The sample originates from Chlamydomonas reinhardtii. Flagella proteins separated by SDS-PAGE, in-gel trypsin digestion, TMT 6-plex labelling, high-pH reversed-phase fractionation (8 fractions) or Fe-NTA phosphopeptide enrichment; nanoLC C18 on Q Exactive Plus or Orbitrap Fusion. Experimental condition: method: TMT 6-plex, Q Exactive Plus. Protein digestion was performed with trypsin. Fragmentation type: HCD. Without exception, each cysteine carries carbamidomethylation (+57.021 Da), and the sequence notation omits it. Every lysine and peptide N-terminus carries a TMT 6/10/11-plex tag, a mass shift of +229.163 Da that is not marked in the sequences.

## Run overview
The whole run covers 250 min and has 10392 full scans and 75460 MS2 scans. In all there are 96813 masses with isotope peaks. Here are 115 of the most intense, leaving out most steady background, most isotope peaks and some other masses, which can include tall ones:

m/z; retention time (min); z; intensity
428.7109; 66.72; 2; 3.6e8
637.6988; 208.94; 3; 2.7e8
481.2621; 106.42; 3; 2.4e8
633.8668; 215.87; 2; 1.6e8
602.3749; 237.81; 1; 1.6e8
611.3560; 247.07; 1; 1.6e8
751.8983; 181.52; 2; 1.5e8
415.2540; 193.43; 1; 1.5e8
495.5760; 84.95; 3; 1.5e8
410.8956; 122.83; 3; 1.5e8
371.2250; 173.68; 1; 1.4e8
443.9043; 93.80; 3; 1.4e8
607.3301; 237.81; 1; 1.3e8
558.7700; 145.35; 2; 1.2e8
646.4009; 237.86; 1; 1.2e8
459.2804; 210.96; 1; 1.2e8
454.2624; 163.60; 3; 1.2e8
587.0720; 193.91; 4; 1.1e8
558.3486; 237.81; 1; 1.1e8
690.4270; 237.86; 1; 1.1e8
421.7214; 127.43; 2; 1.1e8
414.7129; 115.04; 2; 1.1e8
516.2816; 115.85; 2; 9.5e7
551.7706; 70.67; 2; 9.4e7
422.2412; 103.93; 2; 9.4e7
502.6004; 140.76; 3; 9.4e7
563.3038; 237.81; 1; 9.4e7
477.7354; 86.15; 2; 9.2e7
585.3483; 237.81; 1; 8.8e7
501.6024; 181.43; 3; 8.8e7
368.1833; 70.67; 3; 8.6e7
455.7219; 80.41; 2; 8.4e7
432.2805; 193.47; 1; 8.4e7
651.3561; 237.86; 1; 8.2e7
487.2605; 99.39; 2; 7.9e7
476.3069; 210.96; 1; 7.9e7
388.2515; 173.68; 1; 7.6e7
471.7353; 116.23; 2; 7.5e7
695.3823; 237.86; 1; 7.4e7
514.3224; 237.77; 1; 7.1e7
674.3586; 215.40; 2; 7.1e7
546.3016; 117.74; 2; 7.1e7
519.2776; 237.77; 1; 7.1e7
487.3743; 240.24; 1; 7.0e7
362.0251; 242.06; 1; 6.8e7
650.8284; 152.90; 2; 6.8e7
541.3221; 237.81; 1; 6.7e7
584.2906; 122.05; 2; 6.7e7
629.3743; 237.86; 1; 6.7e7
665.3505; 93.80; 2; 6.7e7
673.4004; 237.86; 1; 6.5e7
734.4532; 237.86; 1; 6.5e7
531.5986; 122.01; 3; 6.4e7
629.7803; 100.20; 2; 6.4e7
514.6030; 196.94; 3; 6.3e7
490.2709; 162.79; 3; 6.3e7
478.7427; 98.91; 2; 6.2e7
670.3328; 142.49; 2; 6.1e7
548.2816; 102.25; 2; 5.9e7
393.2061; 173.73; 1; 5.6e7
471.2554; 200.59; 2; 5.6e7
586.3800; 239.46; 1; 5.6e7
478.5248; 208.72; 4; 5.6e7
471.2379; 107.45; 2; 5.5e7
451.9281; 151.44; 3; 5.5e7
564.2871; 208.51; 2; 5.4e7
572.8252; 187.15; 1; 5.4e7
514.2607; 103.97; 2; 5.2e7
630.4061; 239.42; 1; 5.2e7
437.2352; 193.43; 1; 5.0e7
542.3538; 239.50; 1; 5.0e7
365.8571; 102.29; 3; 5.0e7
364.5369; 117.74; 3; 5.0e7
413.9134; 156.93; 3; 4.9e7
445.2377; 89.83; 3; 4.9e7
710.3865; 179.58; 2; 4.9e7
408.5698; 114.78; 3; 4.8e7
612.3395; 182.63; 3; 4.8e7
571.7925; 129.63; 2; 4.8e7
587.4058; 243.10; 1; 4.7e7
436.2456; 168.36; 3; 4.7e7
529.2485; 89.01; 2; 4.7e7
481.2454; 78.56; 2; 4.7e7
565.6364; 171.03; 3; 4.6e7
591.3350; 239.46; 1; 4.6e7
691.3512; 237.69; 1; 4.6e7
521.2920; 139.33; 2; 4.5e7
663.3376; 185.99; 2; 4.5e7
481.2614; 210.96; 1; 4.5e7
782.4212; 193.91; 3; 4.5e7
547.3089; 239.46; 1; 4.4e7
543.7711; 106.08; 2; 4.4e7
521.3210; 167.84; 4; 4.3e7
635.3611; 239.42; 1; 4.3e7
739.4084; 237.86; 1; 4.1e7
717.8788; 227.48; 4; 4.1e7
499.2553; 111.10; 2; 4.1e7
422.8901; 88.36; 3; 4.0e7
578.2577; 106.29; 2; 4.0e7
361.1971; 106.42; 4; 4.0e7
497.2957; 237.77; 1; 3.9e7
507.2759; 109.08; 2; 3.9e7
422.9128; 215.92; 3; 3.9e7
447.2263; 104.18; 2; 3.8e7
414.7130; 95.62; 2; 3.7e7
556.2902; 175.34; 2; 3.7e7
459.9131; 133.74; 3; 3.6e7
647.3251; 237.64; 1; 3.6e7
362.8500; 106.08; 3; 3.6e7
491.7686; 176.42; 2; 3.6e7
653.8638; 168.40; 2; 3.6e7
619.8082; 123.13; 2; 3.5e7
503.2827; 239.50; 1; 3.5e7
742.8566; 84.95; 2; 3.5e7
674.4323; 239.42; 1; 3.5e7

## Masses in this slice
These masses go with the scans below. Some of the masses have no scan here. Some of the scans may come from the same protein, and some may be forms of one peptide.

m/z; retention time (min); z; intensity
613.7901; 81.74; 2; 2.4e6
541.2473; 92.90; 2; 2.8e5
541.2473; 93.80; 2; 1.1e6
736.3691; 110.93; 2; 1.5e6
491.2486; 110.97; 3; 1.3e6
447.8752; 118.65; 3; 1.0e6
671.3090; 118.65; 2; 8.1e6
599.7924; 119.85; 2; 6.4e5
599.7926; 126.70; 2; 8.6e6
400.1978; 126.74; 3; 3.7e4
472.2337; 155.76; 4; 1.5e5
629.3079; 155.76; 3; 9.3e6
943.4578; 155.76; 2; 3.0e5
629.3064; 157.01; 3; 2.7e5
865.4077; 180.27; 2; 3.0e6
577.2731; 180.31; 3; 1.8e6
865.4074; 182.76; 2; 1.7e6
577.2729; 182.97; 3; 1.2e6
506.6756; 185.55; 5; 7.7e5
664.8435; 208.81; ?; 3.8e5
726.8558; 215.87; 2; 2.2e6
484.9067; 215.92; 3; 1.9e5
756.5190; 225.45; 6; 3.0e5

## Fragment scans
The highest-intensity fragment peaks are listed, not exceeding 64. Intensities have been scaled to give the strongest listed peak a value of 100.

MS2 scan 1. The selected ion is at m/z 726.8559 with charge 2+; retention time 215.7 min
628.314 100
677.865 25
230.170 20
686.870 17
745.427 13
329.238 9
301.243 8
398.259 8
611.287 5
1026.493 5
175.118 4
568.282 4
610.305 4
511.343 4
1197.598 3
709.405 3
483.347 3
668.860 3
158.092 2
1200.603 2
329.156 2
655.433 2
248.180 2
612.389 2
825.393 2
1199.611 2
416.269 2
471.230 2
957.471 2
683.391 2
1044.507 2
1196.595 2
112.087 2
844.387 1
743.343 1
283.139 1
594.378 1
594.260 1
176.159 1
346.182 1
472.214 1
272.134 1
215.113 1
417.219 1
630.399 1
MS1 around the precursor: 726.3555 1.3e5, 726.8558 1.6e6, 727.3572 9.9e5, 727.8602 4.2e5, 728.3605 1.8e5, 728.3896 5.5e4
Peaks accounted for: y8 = 628.314 | parent-98(2+) = 677.865 | tag ion = 230.170 | b1 = 329.238 | a1 = 301.243 | b2-98 = 398.259 | y8-17 = 611.287 | y12-98 = 1026.493 | y1 = 175.118 | b3-98 = 511.343 | y1-17 = 158.092 | y4-17 = 329.156 | b4-98 = 612.389 | b5 = 825.393 | y11 = 957.471 | imm(R-17) = 112.087 | y10 = 844.387 | y9 = 743.343 | internal PGGA = 283.139 | y4 = 346.182 | y3-17 = 272.134 | y2-17 = 215.113 | y5 = 417.219
Candidates, best first:
1) VS[Phospho]LTDPGGAGGGR (confidence 99%)
From: EF-hand domain-containing protein (CHLRE_07g313850v5, A0A2K3DIJ7)

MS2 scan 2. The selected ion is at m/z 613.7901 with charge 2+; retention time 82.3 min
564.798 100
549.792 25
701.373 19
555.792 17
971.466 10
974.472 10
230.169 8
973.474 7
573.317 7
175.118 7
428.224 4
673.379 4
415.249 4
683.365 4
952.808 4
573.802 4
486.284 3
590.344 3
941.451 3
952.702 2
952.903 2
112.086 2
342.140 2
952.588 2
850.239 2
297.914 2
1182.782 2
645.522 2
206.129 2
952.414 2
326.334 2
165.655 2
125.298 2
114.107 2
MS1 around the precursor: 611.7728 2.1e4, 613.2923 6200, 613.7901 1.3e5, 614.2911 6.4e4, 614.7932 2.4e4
Peaks accounted for: parent-98(2+) = 564.798 | b6 = 701.373 | tag ion = 230.169 | b5 = 573.317 | y1 = 175.118 | y4-98 = 428.224 | a6 = 673.379 | b3 = 415.249 | b6-18 = 683.365 | b4 = 486.284 | imm(R-17) = 112.086
Candidates, best first:
1) GGAASQPS[Phospho]SR (confidence 50%)
2) GGAASQPSS[Phospho]R (confidence 50%)
The doubt is over which residue is modified.
From: Uncharacterized protein (CHLRE_15g640000v5, A0A2K3CWN0)

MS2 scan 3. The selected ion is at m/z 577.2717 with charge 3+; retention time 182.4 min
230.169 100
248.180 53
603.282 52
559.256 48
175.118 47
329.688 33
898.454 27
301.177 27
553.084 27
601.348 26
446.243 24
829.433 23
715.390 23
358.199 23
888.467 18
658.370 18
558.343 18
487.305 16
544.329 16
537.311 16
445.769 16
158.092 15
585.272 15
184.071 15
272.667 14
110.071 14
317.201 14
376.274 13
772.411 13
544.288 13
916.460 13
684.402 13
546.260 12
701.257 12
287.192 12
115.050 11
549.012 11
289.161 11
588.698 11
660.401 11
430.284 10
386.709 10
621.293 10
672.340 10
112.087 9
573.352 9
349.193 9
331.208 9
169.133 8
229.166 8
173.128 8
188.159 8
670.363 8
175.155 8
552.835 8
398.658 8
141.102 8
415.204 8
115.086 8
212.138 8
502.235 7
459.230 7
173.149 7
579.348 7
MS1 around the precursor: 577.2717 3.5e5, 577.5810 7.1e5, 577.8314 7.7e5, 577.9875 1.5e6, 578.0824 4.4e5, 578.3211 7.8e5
Peaks accounted for: tag ion = 230.169 | y7-98 = 603.282 | y1 = 175.118 | b10-18 = 898.454 | b5 = 601.348 | b9 = 829.433 | b7 = 715.390 | a10 = 888.467 | b6 = 658.370 | b3 = 487.305 | b4 = 544.329 | y1-17 = 158.092 | b1 = 317.201 | b8 = 772.411 | b10 = 916.460 | y6-98 = 546.260 | y7 = 701.257 | y3 = 289.161 | b2 = 430.284 | imm(R-17) = 112.087 | a5 = 573.352 | y5-98 = 459.230
Candidates, best first:
1) SLGGGGGGGSLGSTS[Phospho]GGR (confidence 75%)
2) SLGGGGGGGSLGST[Phospho]SGGR (confidence 20%)
The doubt is over which residue is modified.
From: Uncharacterized protein (CHLRE_15g640000v5, A0A2K3CWN0)

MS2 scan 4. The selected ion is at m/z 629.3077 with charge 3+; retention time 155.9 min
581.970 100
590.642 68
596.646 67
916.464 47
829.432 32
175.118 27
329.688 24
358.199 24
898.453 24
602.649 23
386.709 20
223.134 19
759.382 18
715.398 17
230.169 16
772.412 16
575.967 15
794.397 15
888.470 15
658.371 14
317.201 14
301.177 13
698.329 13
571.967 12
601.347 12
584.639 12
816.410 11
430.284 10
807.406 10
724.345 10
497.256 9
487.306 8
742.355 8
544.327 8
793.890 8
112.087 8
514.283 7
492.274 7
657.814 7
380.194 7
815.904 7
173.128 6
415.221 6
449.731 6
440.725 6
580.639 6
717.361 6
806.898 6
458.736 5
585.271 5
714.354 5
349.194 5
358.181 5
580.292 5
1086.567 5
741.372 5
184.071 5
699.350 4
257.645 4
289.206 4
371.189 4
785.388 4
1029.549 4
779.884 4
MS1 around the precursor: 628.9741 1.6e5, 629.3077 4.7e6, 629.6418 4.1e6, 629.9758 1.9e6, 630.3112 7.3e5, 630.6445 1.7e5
Peaks accounted for: parent-98(3+) = 596.646 | b10 = 916.464 | b9 = 829.432 | y1 = 175.118 | b10-18 = 898.453 | y4(2+) = 223.134 | y8-98 = 759.382 | tag ion = 230.169 | b8 = 772.412 | a10 = 888.470 | b6 = 658.371 | b1 = 317.201 | b5 = 601.347 | b2 = 430.284 | b18-98(2+) = 807.406 | b3 = 487.306 | b4 = 544.327 | imm(R-17) = 112.087 | y5-98 = 514.283 | y8-98(2+) = 380.194 | b12 = 1086.567 | y5-98(2+) = 257.645 | a1 = 289.206 | b11 = 1029.549
Candidates, best first:
1) SLGGGGGGGSLGSTS[Phospho]GGRR (confidence 90%)
From: Uncharacterized protein (CHLRE_15g640000v5, A0A2K3CWN0)

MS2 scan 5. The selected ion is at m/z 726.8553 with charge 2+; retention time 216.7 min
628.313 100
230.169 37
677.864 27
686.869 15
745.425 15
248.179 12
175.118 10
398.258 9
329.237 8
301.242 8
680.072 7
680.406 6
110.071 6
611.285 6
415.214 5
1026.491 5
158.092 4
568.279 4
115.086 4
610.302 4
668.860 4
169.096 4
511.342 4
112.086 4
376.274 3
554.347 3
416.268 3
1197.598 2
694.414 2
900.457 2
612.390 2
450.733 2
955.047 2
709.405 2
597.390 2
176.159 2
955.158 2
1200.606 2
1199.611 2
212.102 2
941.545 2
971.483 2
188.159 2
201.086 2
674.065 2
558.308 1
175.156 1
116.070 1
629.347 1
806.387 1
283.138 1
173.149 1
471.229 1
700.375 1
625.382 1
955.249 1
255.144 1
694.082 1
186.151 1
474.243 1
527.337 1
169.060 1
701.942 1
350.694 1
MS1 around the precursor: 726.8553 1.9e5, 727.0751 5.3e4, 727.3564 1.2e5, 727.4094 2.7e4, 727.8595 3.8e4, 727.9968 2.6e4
The same precursor as scan 1. A modification may sit on another residue here, which would move the fragments between the two sites. Recurring here: scan 1's b1, y1 and y8.
Peaks accounted for: y8 = 628.313 | tag ion = 230.169 | parent-98(2+) = 677.864 | y1 = 175.118 | b2-18 = 398.258 | b1 = 329.237 | a1 = 301.242 | y8-17 = 611.285 | y12-98 = 1026.491 | y1-17 = 158.092 | b3-18 = 511.342 | imm(R-17) = 112.086 | b2 = 416.268 | b4-98 = 612.390 | internal PGG = 212.102 | internal PGGA = 283.138 | y6 = 474.243
Candidates, best first:
1) VSLT[Phospho]DPGGAGGGR (confidence 75%)
2) VS[Phospho]LTDPGGAGGGR (confidence 25%)
The doubt is over which residue is modified.
From: EF-hand domain-containing protein (CHLRE_07g313850v5, A0A2K3DIJ7)

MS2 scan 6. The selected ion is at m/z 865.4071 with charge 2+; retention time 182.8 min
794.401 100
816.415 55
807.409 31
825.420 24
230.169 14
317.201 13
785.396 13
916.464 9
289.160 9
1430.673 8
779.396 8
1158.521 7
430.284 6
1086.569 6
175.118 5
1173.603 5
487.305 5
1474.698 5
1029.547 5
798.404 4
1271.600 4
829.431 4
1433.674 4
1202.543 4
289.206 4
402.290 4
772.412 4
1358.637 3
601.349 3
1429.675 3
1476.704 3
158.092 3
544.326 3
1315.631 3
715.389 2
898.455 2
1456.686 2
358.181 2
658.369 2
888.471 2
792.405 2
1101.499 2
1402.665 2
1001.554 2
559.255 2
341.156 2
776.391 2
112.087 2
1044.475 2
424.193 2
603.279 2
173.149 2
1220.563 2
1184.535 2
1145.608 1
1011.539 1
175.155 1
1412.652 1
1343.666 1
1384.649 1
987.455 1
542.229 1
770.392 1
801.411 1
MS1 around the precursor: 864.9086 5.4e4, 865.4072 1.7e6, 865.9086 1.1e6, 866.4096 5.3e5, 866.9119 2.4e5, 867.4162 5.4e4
Against scan 4, this peptide measures about 156.10 Da lighter. Recurring here: that scan's b5, b6, b8, b9, b10, b11, b12 and y1.
Peaks accounted for: parent-98(2+) = 816.415 | tag ion = 230.169 | b1 = 317.201 | b10 = 916.464 | y3 = 289.160 | b2 = 430.284 | b12 = 1086.569 | y1 = 175.118 | b13 = 1173.603 | b3 = 487.305 | b11 = 1029.547 | b9 = 829.431 | y16-98 = 1202.543 | a1 = 289.206 | a2 = 402.290 | b8 = 772.412 | b5 = 601.349 | y1-17 = 158.092 | b4 = 544.326 | y17-98 = 1315.631 | b7 = 715.389 | b10-18 = 898.455 | y4-98 = 358.181 | b6 = 658.369 | a10 = 888.471 | a11 = 1001.554 | imm(R-17) = 112.087 | y7-98 = 603.279 | a13 = 1145.608 | b11-18 = 1011.539 | b15-98 = 1343.666
Candidates, best first:
1) SLGGGGGGGSLGSTS[Phospho]GGR (confidence 90%)
2) SLGGGGGGGSLGST[Phospho]SGGR (confidence 5%)
The doubt is over which residue is modified.
From: Uncharacterized protein (CHLRE_15g640000v5, A0A2K3CWN0)

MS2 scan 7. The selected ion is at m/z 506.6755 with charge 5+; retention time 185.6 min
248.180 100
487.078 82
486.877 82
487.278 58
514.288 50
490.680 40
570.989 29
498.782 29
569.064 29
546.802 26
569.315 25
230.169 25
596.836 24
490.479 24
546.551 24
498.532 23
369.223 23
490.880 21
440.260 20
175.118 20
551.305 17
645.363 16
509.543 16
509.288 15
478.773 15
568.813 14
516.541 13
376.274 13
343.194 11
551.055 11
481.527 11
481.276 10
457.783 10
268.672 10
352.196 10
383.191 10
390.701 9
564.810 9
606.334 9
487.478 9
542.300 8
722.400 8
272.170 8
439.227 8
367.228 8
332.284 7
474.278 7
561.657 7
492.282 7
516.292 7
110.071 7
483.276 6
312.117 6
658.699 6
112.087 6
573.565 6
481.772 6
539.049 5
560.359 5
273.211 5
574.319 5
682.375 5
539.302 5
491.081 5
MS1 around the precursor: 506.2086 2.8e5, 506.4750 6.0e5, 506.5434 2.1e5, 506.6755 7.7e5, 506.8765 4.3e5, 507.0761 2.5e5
Peaks accounted for: no assignments
Candidates, best first: unassigned

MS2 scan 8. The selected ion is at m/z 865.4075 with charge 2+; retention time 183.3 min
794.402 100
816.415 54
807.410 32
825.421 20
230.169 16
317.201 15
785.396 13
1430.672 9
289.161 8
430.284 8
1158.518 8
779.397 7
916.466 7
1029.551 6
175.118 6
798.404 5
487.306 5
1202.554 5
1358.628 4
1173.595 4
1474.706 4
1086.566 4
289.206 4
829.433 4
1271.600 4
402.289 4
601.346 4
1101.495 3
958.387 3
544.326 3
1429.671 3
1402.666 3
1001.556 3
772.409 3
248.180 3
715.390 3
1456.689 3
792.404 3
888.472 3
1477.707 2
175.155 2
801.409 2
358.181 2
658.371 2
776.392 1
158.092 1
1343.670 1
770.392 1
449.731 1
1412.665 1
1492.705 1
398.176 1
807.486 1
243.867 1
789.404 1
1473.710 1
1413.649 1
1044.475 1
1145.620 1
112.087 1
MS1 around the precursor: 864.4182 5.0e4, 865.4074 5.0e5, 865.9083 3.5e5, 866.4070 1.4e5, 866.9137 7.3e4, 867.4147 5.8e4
Same precursor as scan 6. The peaks in common include scan 6's b8, b9, b10, b11, b12, b13, y1 and y3.
Peaks accounted for: parent-98(2+) = 816.415 | tag ion = 230.169 | b1 = 317.201 | y3 = 289.161 | b2 = 430.284 | b10 = 916.466 | b11 = 1029.551 | y1 = 175.118 | b3 = 487.306 | y16-98 = 1202.554 | b13 = 1173.595 | b12 = 1086.566 | a1 = 289.206 | b9 = 829.433 | a2 = 402.289 | b5 = 601.346 | y10 = 958.387 | b4 = 544.326 | a11 = 1001.556 | b8 = 772.409 | b7 = 715.390 | a10 = 888.472 | y4-98 = 358.181 | b6 = 658.371 | y1-17 = 158.092 | b15-98 = 1343.670 | imm(R-17) = 112.087
Candidates, best first:
1) SLGGGGGGGSLGSTS[Phospho]GGR (confidence 90%)
2) SLGGGGGGGSLGST[Phospho]SGGR (confidence 5%)
The doubt is over which residue is modified.
From: Uncharacterized protein (CHLRE_15g640000v5, A0A2K3CWN0)

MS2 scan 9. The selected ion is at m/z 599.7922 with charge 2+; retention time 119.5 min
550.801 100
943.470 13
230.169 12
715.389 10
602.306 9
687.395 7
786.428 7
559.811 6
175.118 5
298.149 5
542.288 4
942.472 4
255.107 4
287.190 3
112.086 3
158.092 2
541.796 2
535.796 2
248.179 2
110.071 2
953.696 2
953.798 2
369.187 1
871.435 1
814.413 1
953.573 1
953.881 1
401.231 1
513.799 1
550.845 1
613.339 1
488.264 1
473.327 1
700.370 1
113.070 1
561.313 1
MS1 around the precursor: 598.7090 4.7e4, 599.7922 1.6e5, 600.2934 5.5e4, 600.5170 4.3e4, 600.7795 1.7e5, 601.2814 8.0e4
Peaks accounted for: parent-98(2+) = 550.801 | tag ion = 230.169 | b6 = 715.389 | b5 = 602.306 | a6 = 687.395 | b7 = 786.428 | y1 = 175.118 | b1 = 287.190 | imm(R-17) = 112.086 | y1-17 = 158.092 | y9-98 = 814.413 | b2 = 401.231 | y7-98 = 613.339 | b3 = 488.264 | y8-98 = 700.370
Candidates, best first:
1) GNSGGLAAS[Phospho]R (confidence 99%)
From: EF-hand domain-containing protein (CHLRE_07g313850v5, A0A2K3DIJ7)

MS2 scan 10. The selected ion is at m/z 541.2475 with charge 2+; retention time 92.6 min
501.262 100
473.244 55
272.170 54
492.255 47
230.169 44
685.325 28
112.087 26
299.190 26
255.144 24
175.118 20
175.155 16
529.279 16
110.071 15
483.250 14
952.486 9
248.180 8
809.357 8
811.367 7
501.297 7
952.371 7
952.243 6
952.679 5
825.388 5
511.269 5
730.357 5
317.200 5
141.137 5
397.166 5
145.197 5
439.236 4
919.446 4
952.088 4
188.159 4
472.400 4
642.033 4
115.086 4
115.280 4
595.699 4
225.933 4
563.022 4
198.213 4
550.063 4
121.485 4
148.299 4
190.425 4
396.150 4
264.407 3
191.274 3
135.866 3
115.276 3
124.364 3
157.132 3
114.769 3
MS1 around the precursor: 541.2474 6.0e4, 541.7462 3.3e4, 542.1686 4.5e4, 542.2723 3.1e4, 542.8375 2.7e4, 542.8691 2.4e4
Peaks accounted for: y5 = 473.244 | y2 = 272.170 | parent-98(2+) = 492.255 | tag ion = 230.169 | y7 = 685.325 | imm(R-17) = 112.087 | y2-17 = 255.144 | y1 = 175.118 | b3-98 = 511.269 | b1 = 397.166
Candidates, best first:
1) S[Phospho]PDGGSPR (confidence 95%)
From: EF-hand domain-containing protein (CHLRE_07g313850v5, A0A2K3DIJ7)

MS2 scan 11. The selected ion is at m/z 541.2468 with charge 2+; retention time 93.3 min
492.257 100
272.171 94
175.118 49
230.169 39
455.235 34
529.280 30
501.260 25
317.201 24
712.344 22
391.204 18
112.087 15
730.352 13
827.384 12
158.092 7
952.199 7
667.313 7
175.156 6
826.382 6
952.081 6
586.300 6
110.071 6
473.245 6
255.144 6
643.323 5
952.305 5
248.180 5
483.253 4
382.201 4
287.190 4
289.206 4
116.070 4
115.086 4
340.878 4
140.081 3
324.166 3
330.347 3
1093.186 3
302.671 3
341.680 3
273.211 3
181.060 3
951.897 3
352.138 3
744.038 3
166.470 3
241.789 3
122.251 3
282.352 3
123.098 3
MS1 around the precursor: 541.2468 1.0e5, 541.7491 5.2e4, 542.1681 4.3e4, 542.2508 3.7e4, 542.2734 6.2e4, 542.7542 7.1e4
Peaks accounted for: parent-98(2+) = 492.257 | y2 = 272.171 | y1 = 175.118 | tag ion = 230.169 | y5-98 = 455.235 | b3 = 529.280 | b1 = 317.201 | b6-98 = 712.344 | imm(R-17) = 112.087 | y1-17 = 158.092 | y7-98 = 667.313 | b4 = 586.300 | y2-17 = 255.144 | b5 = 643.323 | a1 = 289.206
Candidates, best first:
1) SPDGGS[Phospho]PR (confidence 99%)
From: EF-hand domain-containing protein (CHLRE_07g313850v5, A0A2K3DIJ7)

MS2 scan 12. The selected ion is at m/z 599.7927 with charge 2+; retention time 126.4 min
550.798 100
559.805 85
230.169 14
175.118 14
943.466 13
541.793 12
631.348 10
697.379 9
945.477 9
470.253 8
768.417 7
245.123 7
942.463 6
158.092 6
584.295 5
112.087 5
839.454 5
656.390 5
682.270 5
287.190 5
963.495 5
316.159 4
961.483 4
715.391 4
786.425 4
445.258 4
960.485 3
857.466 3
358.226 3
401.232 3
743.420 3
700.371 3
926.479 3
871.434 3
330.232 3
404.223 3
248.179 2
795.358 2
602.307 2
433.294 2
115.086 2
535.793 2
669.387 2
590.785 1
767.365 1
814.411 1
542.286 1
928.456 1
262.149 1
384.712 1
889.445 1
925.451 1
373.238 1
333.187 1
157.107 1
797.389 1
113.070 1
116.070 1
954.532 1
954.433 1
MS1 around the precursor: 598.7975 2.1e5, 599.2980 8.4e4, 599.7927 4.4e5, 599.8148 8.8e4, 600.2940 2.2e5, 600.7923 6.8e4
Same precursor as scan 9, but 7 min later. A modification may sit on another residue here, which would move the fragments between the two sites. Shared peaks include scan 9's b1, b2 and y1.
Peaks accounted for: parent-98(2+) = 550.798 | tag ion = 230.169 | y1 = 175.118 | y7 = 631.348 | b6-98 = 697.379 | b3-98 = 470.253 | b7-98 = 768.417 | y2-17 = 245.123 | y1-17 = 158.092 | b5-98 = 584.295 | imm(R-17) = 112.087 | b8-98 = 839.454 | b5 = 682.270 | b1 = 287.190 | y3-17 = 316.159 | b2 = 401.232 | y8-98 = 700.371 | b9-98 = 926.479 | y4 = 404.223 | b6 = 795.358 | parent-18(2+) = 590.785 | a6 = 767.365 | y9-98 = 814.411 | y2 = 262.149 | a2 = 373.238 | y3 = 333.187 | y1-18 = 157.107
Candidates, best first:
1) GNS[Phospho]GGLAASR (confidence 99%)
From: EF-hand domain-containing protein (CHLRE_07g313850v5, A0A2K3DIJ7)

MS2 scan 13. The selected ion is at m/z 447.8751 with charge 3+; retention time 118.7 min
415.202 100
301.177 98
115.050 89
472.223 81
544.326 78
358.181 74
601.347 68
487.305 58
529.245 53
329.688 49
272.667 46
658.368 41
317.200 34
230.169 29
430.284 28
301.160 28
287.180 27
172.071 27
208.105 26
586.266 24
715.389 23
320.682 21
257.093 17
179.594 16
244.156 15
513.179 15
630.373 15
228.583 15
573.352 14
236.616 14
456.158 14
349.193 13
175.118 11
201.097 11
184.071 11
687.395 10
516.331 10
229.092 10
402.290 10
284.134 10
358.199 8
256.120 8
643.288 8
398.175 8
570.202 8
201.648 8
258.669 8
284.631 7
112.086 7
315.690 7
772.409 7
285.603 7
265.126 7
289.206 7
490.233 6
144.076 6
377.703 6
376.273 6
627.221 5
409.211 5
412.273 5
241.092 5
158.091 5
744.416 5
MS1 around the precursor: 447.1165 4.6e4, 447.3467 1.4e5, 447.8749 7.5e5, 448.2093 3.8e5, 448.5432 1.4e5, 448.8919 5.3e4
Peaks accounted for: y5-98 = 415.202 | internal GG = 115.050 | y6-98 = 472.223 | b4 = 544.326 | y4-98 = 358.181 | b5 = 601.347 | b3 = 487.305 | y7-98 = 529.245 | b6 = 658.368 | b1 = 317.200 | tag ion = 230.169 | b2 = 430.284 | y3-98 = 301.160 | internal GGG = 172.071 | y5-98(2+) = 208.105 | y8-98 = 586.266 | b7 = 715.389 | y5(2+) = 257.093 | y4-98(2+) = 179.594 | y5 = 513.179 | a6 = 630.373 | y4(2+) = 228.583 | a5 = 573.352 | y6-98(2+) = 236.616 | y4 = 456.158 | y1 = 175.118 | a7 = 687.395 | a4 = 516.331 | internal GGGG = 229.092 | a2 = 402.290 | y9-98 = 643.288 | y6 = 570.202 | imm(R-17) = 112.086 | b8 = 772.409 | y6(2+) = 285.603 | y7-98(2+) = 265.126 | a1 = 289.206 | y7 = 627.221 | b2-18 = 412.273 | y1-17 = 158.091 | a8 = 744.416
Candidates, best first:
1) SLGGGGGGGGGGS[Phospho]R (confidence 99%)
From: Uncharacterized protein (CHLRE_15g640000v5, A0A2K3CWN0)

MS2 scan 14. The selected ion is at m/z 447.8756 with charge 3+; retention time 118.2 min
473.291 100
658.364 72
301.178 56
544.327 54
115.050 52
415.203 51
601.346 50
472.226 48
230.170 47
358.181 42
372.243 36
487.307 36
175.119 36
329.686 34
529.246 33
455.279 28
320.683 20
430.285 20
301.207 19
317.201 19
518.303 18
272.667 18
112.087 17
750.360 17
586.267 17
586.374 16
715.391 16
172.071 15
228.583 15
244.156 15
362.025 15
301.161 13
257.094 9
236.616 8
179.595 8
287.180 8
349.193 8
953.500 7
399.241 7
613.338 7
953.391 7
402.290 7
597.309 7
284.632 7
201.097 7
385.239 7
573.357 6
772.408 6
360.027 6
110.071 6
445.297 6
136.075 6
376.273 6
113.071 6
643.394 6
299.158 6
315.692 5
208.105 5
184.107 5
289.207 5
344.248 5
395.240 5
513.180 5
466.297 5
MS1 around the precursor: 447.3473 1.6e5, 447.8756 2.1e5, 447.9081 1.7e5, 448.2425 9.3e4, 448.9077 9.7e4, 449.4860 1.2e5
The same precursor as scan 13. Shared peaks include scan 13's b5, b6, b7, b8, y1, y4(2+), y5 and y5(2+).
Peaks accounted for: b6 = 658.364 | b4 = 544.327 | internal GG = 115.050 | y5-98 = 415.203 | b5 = 601.346 | y6-98 = 472.226 | tag ion = 230.170 | y4-98 = 358.181 | b3 = 487.307 | y1 = 175.119 | y7-98 = 529.246 | b2 = 430.285 | b1 = 317.201 | imm(R-17) = 112.087 | y8-98 = 586.267 | b7 = 715.391 | internal GGG = 172.071 | y4(2+) = 228.583 | y3-98 = 301.161 | y5(2+) = 257.094 | y6-98(2+) = 236.616 | y4-98(2+) = 179.595 | a2 = 402.290 | a5 = 573.357 | b8 = 772.408 | y5-98(2+) = 208.105 | a1 = 289.207 | y5 = 513.180
Candidates, best first:
1) SLGGGGGGGGGGS[Phospho]R (confidence 99%)
From: Uncharacterized protein (CHLRE_15g640000v5, A0A2K3CWN0)

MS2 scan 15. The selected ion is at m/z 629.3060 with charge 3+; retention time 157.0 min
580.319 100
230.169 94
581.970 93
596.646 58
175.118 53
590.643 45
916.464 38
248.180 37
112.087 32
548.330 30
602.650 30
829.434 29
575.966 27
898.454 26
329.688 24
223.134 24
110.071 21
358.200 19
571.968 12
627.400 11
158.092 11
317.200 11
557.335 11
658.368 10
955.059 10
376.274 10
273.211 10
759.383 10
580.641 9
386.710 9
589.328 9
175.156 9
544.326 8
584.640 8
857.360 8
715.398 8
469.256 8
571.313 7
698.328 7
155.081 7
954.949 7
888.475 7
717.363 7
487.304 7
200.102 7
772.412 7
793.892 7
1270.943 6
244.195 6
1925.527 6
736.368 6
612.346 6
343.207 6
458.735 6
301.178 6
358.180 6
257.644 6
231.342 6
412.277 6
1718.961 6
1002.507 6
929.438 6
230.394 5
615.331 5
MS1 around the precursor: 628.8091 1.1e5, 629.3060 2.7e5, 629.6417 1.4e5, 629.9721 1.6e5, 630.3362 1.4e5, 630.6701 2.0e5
The same precursor as scan 4. Recurring here: that scan's b3, b4, b6, b8, b9, b10, y1 and y4(2+).
Peaks accounted for: tag ion = 230.169 | parent-98(3+) = 596.646 | y1 = 175.118 | b10 = 916.464 | imm(R-17) = 112.087 | b9 = 829.434 | b10-18 = 898.454 | y4(2+) = 223.134 | y1-17 = 158.092 | b1 = 317.200 | b6 = 658.368 | y8-98 = 759.383 | b4 = 544.326 | y8 = 857.360 | a10 = 888.475 | b3 = 487.304 | b8 = 772.412 | y18-98(2+) = 736.368 | y5-98(2+) = 257.644 | b2-18 = 412.277 | y6-98 = 615.331
Candidates, best first:
1) SLGGGGGGGSLGSTS[Phospho]GGRR (confidence 85%)
2) SLGGGGGGGSLGST[Phospho]SGGRR (confidence 10%)
The doubt is over which residue is modified.
From: Uncharacterized protein (CHLRE_15g640000v5, A0A2K3CWN0)

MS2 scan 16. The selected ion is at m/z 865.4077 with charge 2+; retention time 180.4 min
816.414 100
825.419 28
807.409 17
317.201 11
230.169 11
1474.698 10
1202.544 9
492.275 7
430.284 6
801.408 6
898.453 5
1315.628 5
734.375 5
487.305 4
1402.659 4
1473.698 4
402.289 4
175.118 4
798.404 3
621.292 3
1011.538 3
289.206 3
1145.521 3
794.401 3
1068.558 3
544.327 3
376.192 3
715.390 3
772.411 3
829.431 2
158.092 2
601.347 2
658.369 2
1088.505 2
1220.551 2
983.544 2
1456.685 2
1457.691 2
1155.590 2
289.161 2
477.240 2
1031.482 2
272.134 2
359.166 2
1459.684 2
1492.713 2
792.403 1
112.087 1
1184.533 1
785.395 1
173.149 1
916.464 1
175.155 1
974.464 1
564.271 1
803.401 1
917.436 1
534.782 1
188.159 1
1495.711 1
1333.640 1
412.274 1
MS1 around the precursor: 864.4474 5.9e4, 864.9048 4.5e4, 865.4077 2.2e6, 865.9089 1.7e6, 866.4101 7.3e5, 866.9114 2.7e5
The same precursor as scan 8, but 3 min earlier. A modification may sit on another residue here, which would move the fragments between the two sites. Shared peaks include scan 8's b4, b5, b6, b7, b8, b9, y1 and y3.
Peaks accounted for: parent-98(2+) = 816.414 | b1 = 317.201 | tag ion = 230.169 | y16-98 = 1202.544 | b2 = 430.284 | b10-98 = 898.453 | y17-98 = 1315.628 | y8 = 734.375 | b3 = 487.305 | a2 = 402.289 | y1 = 175.118 | y7 = 621.292 | b11-98 = 1011.538 | a1 = 289.206 | y15-98 = 1145.521 | b12-98 = 1068.558 | b4 = 544.327 | y4 = 376.192 | b7 = 715.390 | b8 = 772.411 | b9 = 829.431 | y1-17 = 158.092 | b5 = 601.347 | b6 = 658.369 | y14-98 = 1088.505 | b13-98 = 1155.590 | y3 = 289.161 | y5 = 477.240 | y13-98 = 1031.482 | y3-17 = 272.134 | y4-17 = 359.166 | imm(R-17) = 112.087 | y12-98 = 974.464 | y6 = 564.271 | y9-98 = 803.401 | y11-98 = 917.436 | b2-18 = 412.274
Candidates, best first:
1) SLGGGGGGGS[Phospho]LGSTSGGR (confidence 99%)
From: Uncharacterized protein (CHLRE_15g640000v5, A0A2K3CWN0)

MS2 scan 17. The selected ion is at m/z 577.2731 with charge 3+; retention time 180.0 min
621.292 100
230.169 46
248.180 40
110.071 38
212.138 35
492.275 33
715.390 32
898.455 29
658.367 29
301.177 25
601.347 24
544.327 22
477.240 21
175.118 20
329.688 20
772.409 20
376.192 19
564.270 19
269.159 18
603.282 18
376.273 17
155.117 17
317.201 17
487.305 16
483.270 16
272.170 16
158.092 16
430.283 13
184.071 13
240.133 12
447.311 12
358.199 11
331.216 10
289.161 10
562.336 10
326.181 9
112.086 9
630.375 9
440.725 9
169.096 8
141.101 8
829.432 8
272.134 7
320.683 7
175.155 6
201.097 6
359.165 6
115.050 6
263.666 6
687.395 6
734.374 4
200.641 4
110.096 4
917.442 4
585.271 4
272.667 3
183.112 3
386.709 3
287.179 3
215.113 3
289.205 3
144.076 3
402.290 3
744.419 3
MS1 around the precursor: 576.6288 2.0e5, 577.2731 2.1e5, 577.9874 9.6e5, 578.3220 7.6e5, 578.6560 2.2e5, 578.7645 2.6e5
Same neutral mass as scan 6, at another charge, but 3 min earlier. A modification may sit on another residue here, which would move the fragments between the two sites. The peaks in common include that scan's b4, b5, b6, b7, b8, b9, y1 and y3.
Peaks accounted for: y7 = 621.292 | tag ion = 230.169 | b7 = 715.390 | b10-98 = 898.455 | b6 = 658.367 | b5 = 601.347 | b4 = 544.327 | y5 = 477.240 | y1 = 175.118 | b8 = 772.409 | y4 = 376.192 | y6 = 564.270 | y7-18 = 603.282 | b1 = 317.201 | b3 = 487.305 | y1-17 = 158.092 | b2 = 430.283 | y3 = 289.161 | imm(R-17) = 112.086 | a6 = 630.375 | b9 = 829.432 | y3-17 = 272.134 | y4-17 = 359.165 | internal GG = 115.050 | a7 = 687.395 | y8 = 734.374 | y11-98 = 917.442 | y2-17 = 215.113 | a1 = 289.205 | a2 = 402.290 | a8 = 744.419
Candidates, best first:
1) SLGGGGGGGS[Phospho]LGSTSGGR (confidence 99%)
From: Uncharacterized protein (CHLRE_15g640000v5, A0A2K3CWN0)

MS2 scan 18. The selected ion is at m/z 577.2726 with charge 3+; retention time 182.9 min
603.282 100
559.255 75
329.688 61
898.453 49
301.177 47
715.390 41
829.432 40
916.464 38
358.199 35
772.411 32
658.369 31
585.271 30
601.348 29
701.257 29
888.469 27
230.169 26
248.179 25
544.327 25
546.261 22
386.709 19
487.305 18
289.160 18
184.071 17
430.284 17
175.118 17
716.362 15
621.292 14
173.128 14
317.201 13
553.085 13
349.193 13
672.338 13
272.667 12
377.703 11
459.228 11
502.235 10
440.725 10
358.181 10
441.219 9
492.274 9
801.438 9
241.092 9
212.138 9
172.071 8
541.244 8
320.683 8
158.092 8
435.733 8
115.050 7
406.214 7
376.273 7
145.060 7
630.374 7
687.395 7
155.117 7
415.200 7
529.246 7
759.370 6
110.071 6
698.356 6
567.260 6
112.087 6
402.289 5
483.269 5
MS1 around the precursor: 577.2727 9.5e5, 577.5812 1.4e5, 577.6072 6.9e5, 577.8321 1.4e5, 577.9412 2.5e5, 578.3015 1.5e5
Same precursor as scan 17, but 3 min later. A modification may sit on another residue here, which would move the fragments between the two sites. The peaks in common include scan 17's b4, b5, b6, b7, b8, b9, y1 and y3.
Peaks accounted for: y7-98 = 603.282 | b10-18 = 898.453 | b7 = 715.390 | b9 = 829.432 | b10 = 916.464 | b8 = 772.411 | b6 = 658.369 | b5 = 601.348 | y7 = 701.257 | a10 = 888.469 | tag ion = 230.169 | b4 = 544.327 | y6-98 = 546.261 | b3 = 487.305 | y3 = 289.160 | b2 = 430.284 | y1 = 175.118 | y8-98 = 716.362 | b1 = 317.201 | y5-98 = 459.228 | y4-98 = 358.181 | a9 = 801.438 | internal GGG = 172.071 | y1-17 = 158.092 | internal GG = 115.050 | internal GS = 145.060 | a6 = 630.374 | a7 = 687.395 | imm(R-17) = 112.087 | a2 = 402.289
Candidates, best first:
1) SLGGGGGGGSLGSTS[Phospho]GGR (confidence 95%)
2) SLGGGGGGGSLGST[Phospho]SGGR (confidence 5%)
The doubt is over which residue is modified.
From: Uncharacterized protein (CHLRE_15g640000v5, A0A2K3CWN0)

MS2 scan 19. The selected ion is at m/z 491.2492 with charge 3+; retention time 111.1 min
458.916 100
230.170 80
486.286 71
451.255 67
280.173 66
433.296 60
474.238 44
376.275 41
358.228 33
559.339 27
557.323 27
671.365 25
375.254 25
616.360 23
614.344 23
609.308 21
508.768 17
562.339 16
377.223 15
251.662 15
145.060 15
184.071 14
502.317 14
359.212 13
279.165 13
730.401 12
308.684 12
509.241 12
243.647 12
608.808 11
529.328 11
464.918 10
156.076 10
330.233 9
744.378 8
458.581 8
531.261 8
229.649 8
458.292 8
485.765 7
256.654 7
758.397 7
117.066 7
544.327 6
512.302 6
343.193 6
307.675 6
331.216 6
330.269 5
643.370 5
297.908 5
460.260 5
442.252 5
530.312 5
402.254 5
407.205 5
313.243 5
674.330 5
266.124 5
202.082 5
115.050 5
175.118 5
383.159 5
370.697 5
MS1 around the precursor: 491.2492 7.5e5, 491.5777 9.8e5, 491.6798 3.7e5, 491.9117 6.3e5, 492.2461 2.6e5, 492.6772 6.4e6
Peaks accounted for: tag ion = 230.170 | b2 = 486.286 | y4-98(2+) = 280.173 | y2 = 433.296 | y1 = 376.275 | b1 = 358.228 | y4-98 = 559.339 | b3 = 557.323 | b5 = 671.365 | y5-98 = 616.360 | b4 = 614.344 | y10-98(2+) = 508.768 | y3-98(2+) = 251.662 | internal GS = 145.060 | internal GGS-18 = 184.071 | y3-98 = 502.317 | a6 = 730.401 | y5-98(2+) = 308.684 | a3 = 529.328 | a1 = 330.233 | a2 = 458.292 | b6 = 758.397 | internal GS-28 = 117.066 | a5 = 643.370 | internal GGS = 202.082 | internal GG = 115.050
Candidates, best first:
1) QQAGGSGGS[Phospho]GK (confidence 99%)
From: Transmembrane protein (CHLRE_08g358850v5, A0A2K3DGD1)

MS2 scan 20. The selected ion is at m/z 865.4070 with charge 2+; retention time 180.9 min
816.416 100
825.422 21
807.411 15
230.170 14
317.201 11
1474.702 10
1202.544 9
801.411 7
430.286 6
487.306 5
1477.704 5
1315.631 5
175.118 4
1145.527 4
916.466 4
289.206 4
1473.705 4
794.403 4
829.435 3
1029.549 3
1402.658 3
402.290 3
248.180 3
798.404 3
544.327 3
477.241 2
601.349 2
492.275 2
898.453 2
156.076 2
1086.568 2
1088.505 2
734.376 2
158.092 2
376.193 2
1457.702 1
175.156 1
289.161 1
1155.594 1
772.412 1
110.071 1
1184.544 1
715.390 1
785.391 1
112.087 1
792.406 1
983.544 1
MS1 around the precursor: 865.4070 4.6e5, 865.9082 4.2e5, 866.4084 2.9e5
The same precursor as scan 6, but 2 min earlier. A modification may sit on another residue here, which would move the fragments between the two sites. Recurring here: that scan's b7, b8, b9, b10, b11, b12, y1 and y3.
Peaks accounted for: parent-98(2+) = 816.416 | tag ion = 230.170 | b1 = 317.201 | y16-98 = 1202.544 | b2 = 430.286 | b3 = 487.306 | y17-98 = 1315.631 | y1 = 175.118 | y15-98 = 1145.527 | b10 = 916.466 | a1 = 289.206 | b9 = 829.435 | b11 = 1029.549 | a2 = 402.290 | b4 = 544.327 | y5 = 477.241 | b5 = 601.349 | b10-18 = 898.453 | b12 = 1086.568 | y14-98 = 1088.505 | y1-17 = 158.092 | y4 = 376.193 | b17-98 = 1457.702 | y3 = 289.161 | b13-98 = 1155.594 | b8 = 772.412 | b7 = 715.390 | imm(R-17) = 112.087
Candidates, best first:
1) SLGGGGGGGSLGS[Phospho]TSGGR (confidence 95%)
From: Uncharacterized protein (CHLRE_15g640000v5, A0A2K3CWN0)

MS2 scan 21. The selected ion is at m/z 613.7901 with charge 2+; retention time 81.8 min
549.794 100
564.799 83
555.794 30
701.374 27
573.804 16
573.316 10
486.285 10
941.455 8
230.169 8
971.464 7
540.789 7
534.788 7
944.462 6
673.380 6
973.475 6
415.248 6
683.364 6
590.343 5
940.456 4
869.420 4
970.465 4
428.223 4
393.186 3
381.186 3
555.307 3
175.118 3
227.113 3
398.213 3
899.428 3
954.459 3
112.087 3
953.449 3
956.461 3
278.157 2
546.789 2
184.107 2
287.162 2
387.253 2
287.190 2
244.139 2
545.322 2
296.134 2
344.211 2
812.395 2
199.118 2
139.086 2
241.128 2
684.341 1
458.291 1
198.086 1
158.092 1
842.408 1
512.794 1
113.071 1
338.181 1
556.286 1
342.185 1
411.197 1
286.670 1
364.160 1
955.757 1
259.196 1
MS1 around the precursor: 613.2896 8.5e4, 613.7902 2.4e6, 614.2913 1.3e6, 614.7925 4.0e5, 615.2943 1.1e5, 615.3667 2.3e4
Peaks accounted for: parent-98(2+) = 564.799 | b6 = 701.374 | b5 = 573.316 | b4 = 486.285 | tag ion = 230.169 | a6 = 673.380 | b3 = 415.248 | b6-18 = 683.364 | y4-98 = 428.223 | b5-18 = 555.307 | y1 = 175.118 | imm(R-17) = 112.087 | a3 = 387.253 | b1 = 287.190 | y2-98 = 244.139 | a5 = 545.322 | b2 = 344.211 | b6-17 = 684.341 | a4 = 458.291 | y1-17 = 158.092 | y9-98 = 842.408 | y5-98 = 556.286 | a1 = 259.196
Candidates, best first:
1) GGAASQPSS[Phospho]R (confidence 75%)
2) GGAASQPS[Phospho]SR (confidence 25%)
The doubt is over which residue is modified.
From: Uncharacterized protein (CHLRE_15g640000v5, A0A2K3CWN0)

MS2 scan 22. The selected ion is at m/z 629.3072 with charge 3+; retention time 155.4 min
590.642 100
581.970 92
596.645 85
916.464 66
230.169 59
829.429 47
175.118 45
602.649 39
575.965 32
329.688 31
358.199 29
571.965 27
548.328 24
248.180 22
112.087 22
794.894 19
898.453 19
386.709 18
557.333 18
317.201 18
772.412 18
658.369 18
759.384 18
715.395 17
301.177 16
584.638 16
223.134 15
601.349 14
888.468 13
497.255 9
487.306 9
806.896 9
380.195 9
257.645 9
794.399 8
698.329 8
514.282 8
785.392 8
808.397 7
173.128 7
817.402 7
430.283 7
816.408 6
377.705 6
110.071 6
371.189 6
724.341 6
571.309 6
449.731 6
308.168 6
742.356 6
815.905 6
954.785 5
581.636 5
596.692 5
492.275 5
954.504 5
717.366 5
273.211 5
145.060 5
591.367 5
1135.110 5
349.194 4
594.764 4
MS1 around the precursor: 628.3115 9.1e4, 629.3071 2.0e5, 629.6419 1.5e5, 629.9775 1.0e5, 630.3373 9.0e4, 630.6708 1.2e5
Same precursor as scan 4. The peaks in common include scan 4's b3, b5, b6, b8, b9, b10, y1 and y4(2+).
Peaks accounted for: parent-98(3+) = 596.645 | b10 = 916.464 | tag ion = 230.169 | b9 = 829.429 | y1 = 175.118 | imm(R-17) = 112.087 | b10-18 = 898.453 | b1 = 317.201 | b8 = 772.412 | b6 = 658.369 | y8-98 = 759.384 | b7 = 715.395 | y4(2+) = 223.134 | b5 = 601.349 | a10 = 888.468 | b3 = 487.306 | y8-98(2+) = 380.195 | y5-98(2+) = 257.645 | y5-98 = 514.282 | b2 = 430.283 | y6-98(2+) = 308.168
Candidates, best first:
1) SLGGGGGGGSLGSTS[Phospho]GGRR (confidence 95%)
From: Uncharacterized protein (CHLRE_15g640000v5, A0A2K3CWN0)

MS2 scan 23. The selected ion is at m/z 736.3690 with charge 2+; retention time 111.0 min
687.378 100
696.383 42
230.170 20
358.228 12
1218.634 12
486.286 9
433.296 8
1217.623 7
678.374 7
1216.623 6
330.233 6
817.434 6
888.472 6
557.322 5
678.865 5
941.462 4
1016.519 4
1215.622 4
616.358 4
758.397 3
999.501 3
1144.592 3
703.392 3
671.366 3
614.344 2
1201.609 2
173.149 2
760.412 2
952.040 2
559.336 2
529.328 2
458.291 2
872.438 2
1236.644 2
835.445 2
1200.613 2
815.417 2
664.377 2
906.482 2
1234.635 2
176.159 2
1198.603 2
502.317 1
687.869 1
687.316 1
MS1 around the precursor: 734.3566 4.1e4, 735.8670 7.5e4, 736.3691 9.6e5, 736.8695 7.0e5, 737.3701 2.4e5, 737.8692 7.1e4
Same neutral mass as scan 19, at another charge and at about the same time. The peaks in common include that scan's b1, b2, b3, b4, b5, b6 and y2.
Peaks accounted for: parent-98(2+) = 687.378 | tag ion = 230.170 | b1 = 358.228 | b2 = 486.286 | y2 = 433.296 | a1 = 330.233 | y8-98 = 817.434 | y9-98 = 888.472 | b3 = 557.322 | b9-98 = 941.462 | y5-98 = 616.358 | b6 = 758.397 | y6-98 = 703.392 | b5 = 671.366 | b4 = 614.344 | y7-98 = 760.412 | y4-98 = 559.336 | a3 = 529.328 | a2 = 458.291 | b8 = 872.438 | b7 = 815.417 | y3-98 = 502.317
Candidates, best first:
1) QQAGGSGGS[Phospho]GK (confidence 99%)
From: Transmembrane protein (CHLRE_08g358850v5, A0A2K3DGD1)

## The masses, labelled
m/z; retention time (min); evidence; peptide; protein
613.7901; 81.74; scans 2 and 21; GGAASQPSS[Phospho]R (site uncertain); Uncharacterized protein (A0A2K3CWN0)
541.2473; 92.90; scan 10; S[Phospho]PDGGSPR; EF-hand domain-containing protein (A0A2K3DIJ7)
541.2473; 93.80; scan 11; SPDGGS[Phospho]PR; EF-hand domain-containing protein (A0A2K3DIJ7)
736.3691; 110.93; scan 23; QQAGGSGGS[Phospho]GK; Transmembrane protein (A0A2K3DGD1)
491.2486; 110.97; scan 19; QQAGGSGGS[Phospho]GK; Transmembrane protein (A0A2K3DGD1)
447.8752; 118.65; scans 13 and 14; SLGGGGGGGGGGS[Phospho]R; Uncharacterized protein (A0A2K3CWN0)
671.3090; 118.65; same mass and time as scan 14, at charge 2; SLGGGGGGGGGGS[Phospho]R; Uncharacterized protein (A0A2K3CWN0)
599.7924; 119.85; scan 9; GNSGGLAAS[Phospho]R; EF-hand domain-containing protein (A0A2K3DIJ7)
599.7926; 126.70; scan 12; GNS[Phospho]GGLAASR; EF-hand domain-containing protein (A0A2K3DIJ7)
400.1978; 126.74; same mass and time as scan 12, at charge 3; GNS[Phospho]GGLAASR; EF-hand domain-containing protein (A0A2K3DIJ7)
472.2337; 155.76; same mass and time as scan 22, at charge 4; SLGGGGGGGSLGSTS[Phospho]GGRR; Uncharacterized protein (A0A2K3CWN0)
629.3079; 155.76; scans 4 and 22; SLGGGGGGGSLGSTS[Phospho]GGRR; Uncharacterized protein (A0A2K3CWN0)
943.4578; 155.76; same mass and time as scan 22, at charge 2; SLGGGGGGGSLGSTS[Phospho]GGRR; Uncharacterized protein (A0A2K3CWN0)
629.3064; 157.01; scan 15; SLGGGGGGGSLGSTS[Phospho]GGRR (site uncertain); Uncharacterized protein (A0A2K3CWN0)
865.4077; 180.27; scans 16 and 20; SLGGGGGGGS[Phospho]LGSTSGGR; Uncharacterized protein (A0A2K3CWN0)
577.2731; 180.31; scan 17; SLGGGGGGGS[Phospho]LGSTSGGR; Uncharacterized protein (A0A2K3CWN0)
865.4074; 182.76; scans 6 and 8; SLGGGGGGGSLGSTS[Phospho]GGR (site uncertain); Uncharacterized protein (A0A2K3CWN0)
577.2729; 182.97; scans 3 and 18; SLGGGGGGGSLGSTS[Phospho]GGR (site uncertain); Uncharacterized protein (A0A2K3CWN0)
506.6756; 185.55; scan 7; not assigned; -
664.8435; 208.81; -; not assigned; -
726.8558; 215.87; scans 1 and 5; VS[Phospho]LTDPGGAGGGR; EF-hand domain-containing protein (A0A2K3DIJ7)
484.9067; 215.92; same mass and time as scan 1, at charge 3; VS[Phospho]LTDPGGAGGGR; EF-hand domain-containing protein (A0A2K3DIJ7)
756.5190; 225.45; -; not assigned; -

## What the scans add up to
- Scans 1, 5, 9, 10, 11 and 12: 3 peptides of EF-hand domain-containing protein (CHLRE_07g313850v5, A0A2K3DIJ7). These scans cover residues 19-31, 1089-1098 and 1284-1291 of its 1309 residues.
- Scans 2, 3, 4, 6, 8, 13, 14, 15, 16, 17, 18, 20, 21 and 22: 4 peptides of Uncharacterized protein (CHLRE_15g640000v5, A0A2K3CWN0). These scans cover residues 680-689 and 703-735 of its 1213 residues.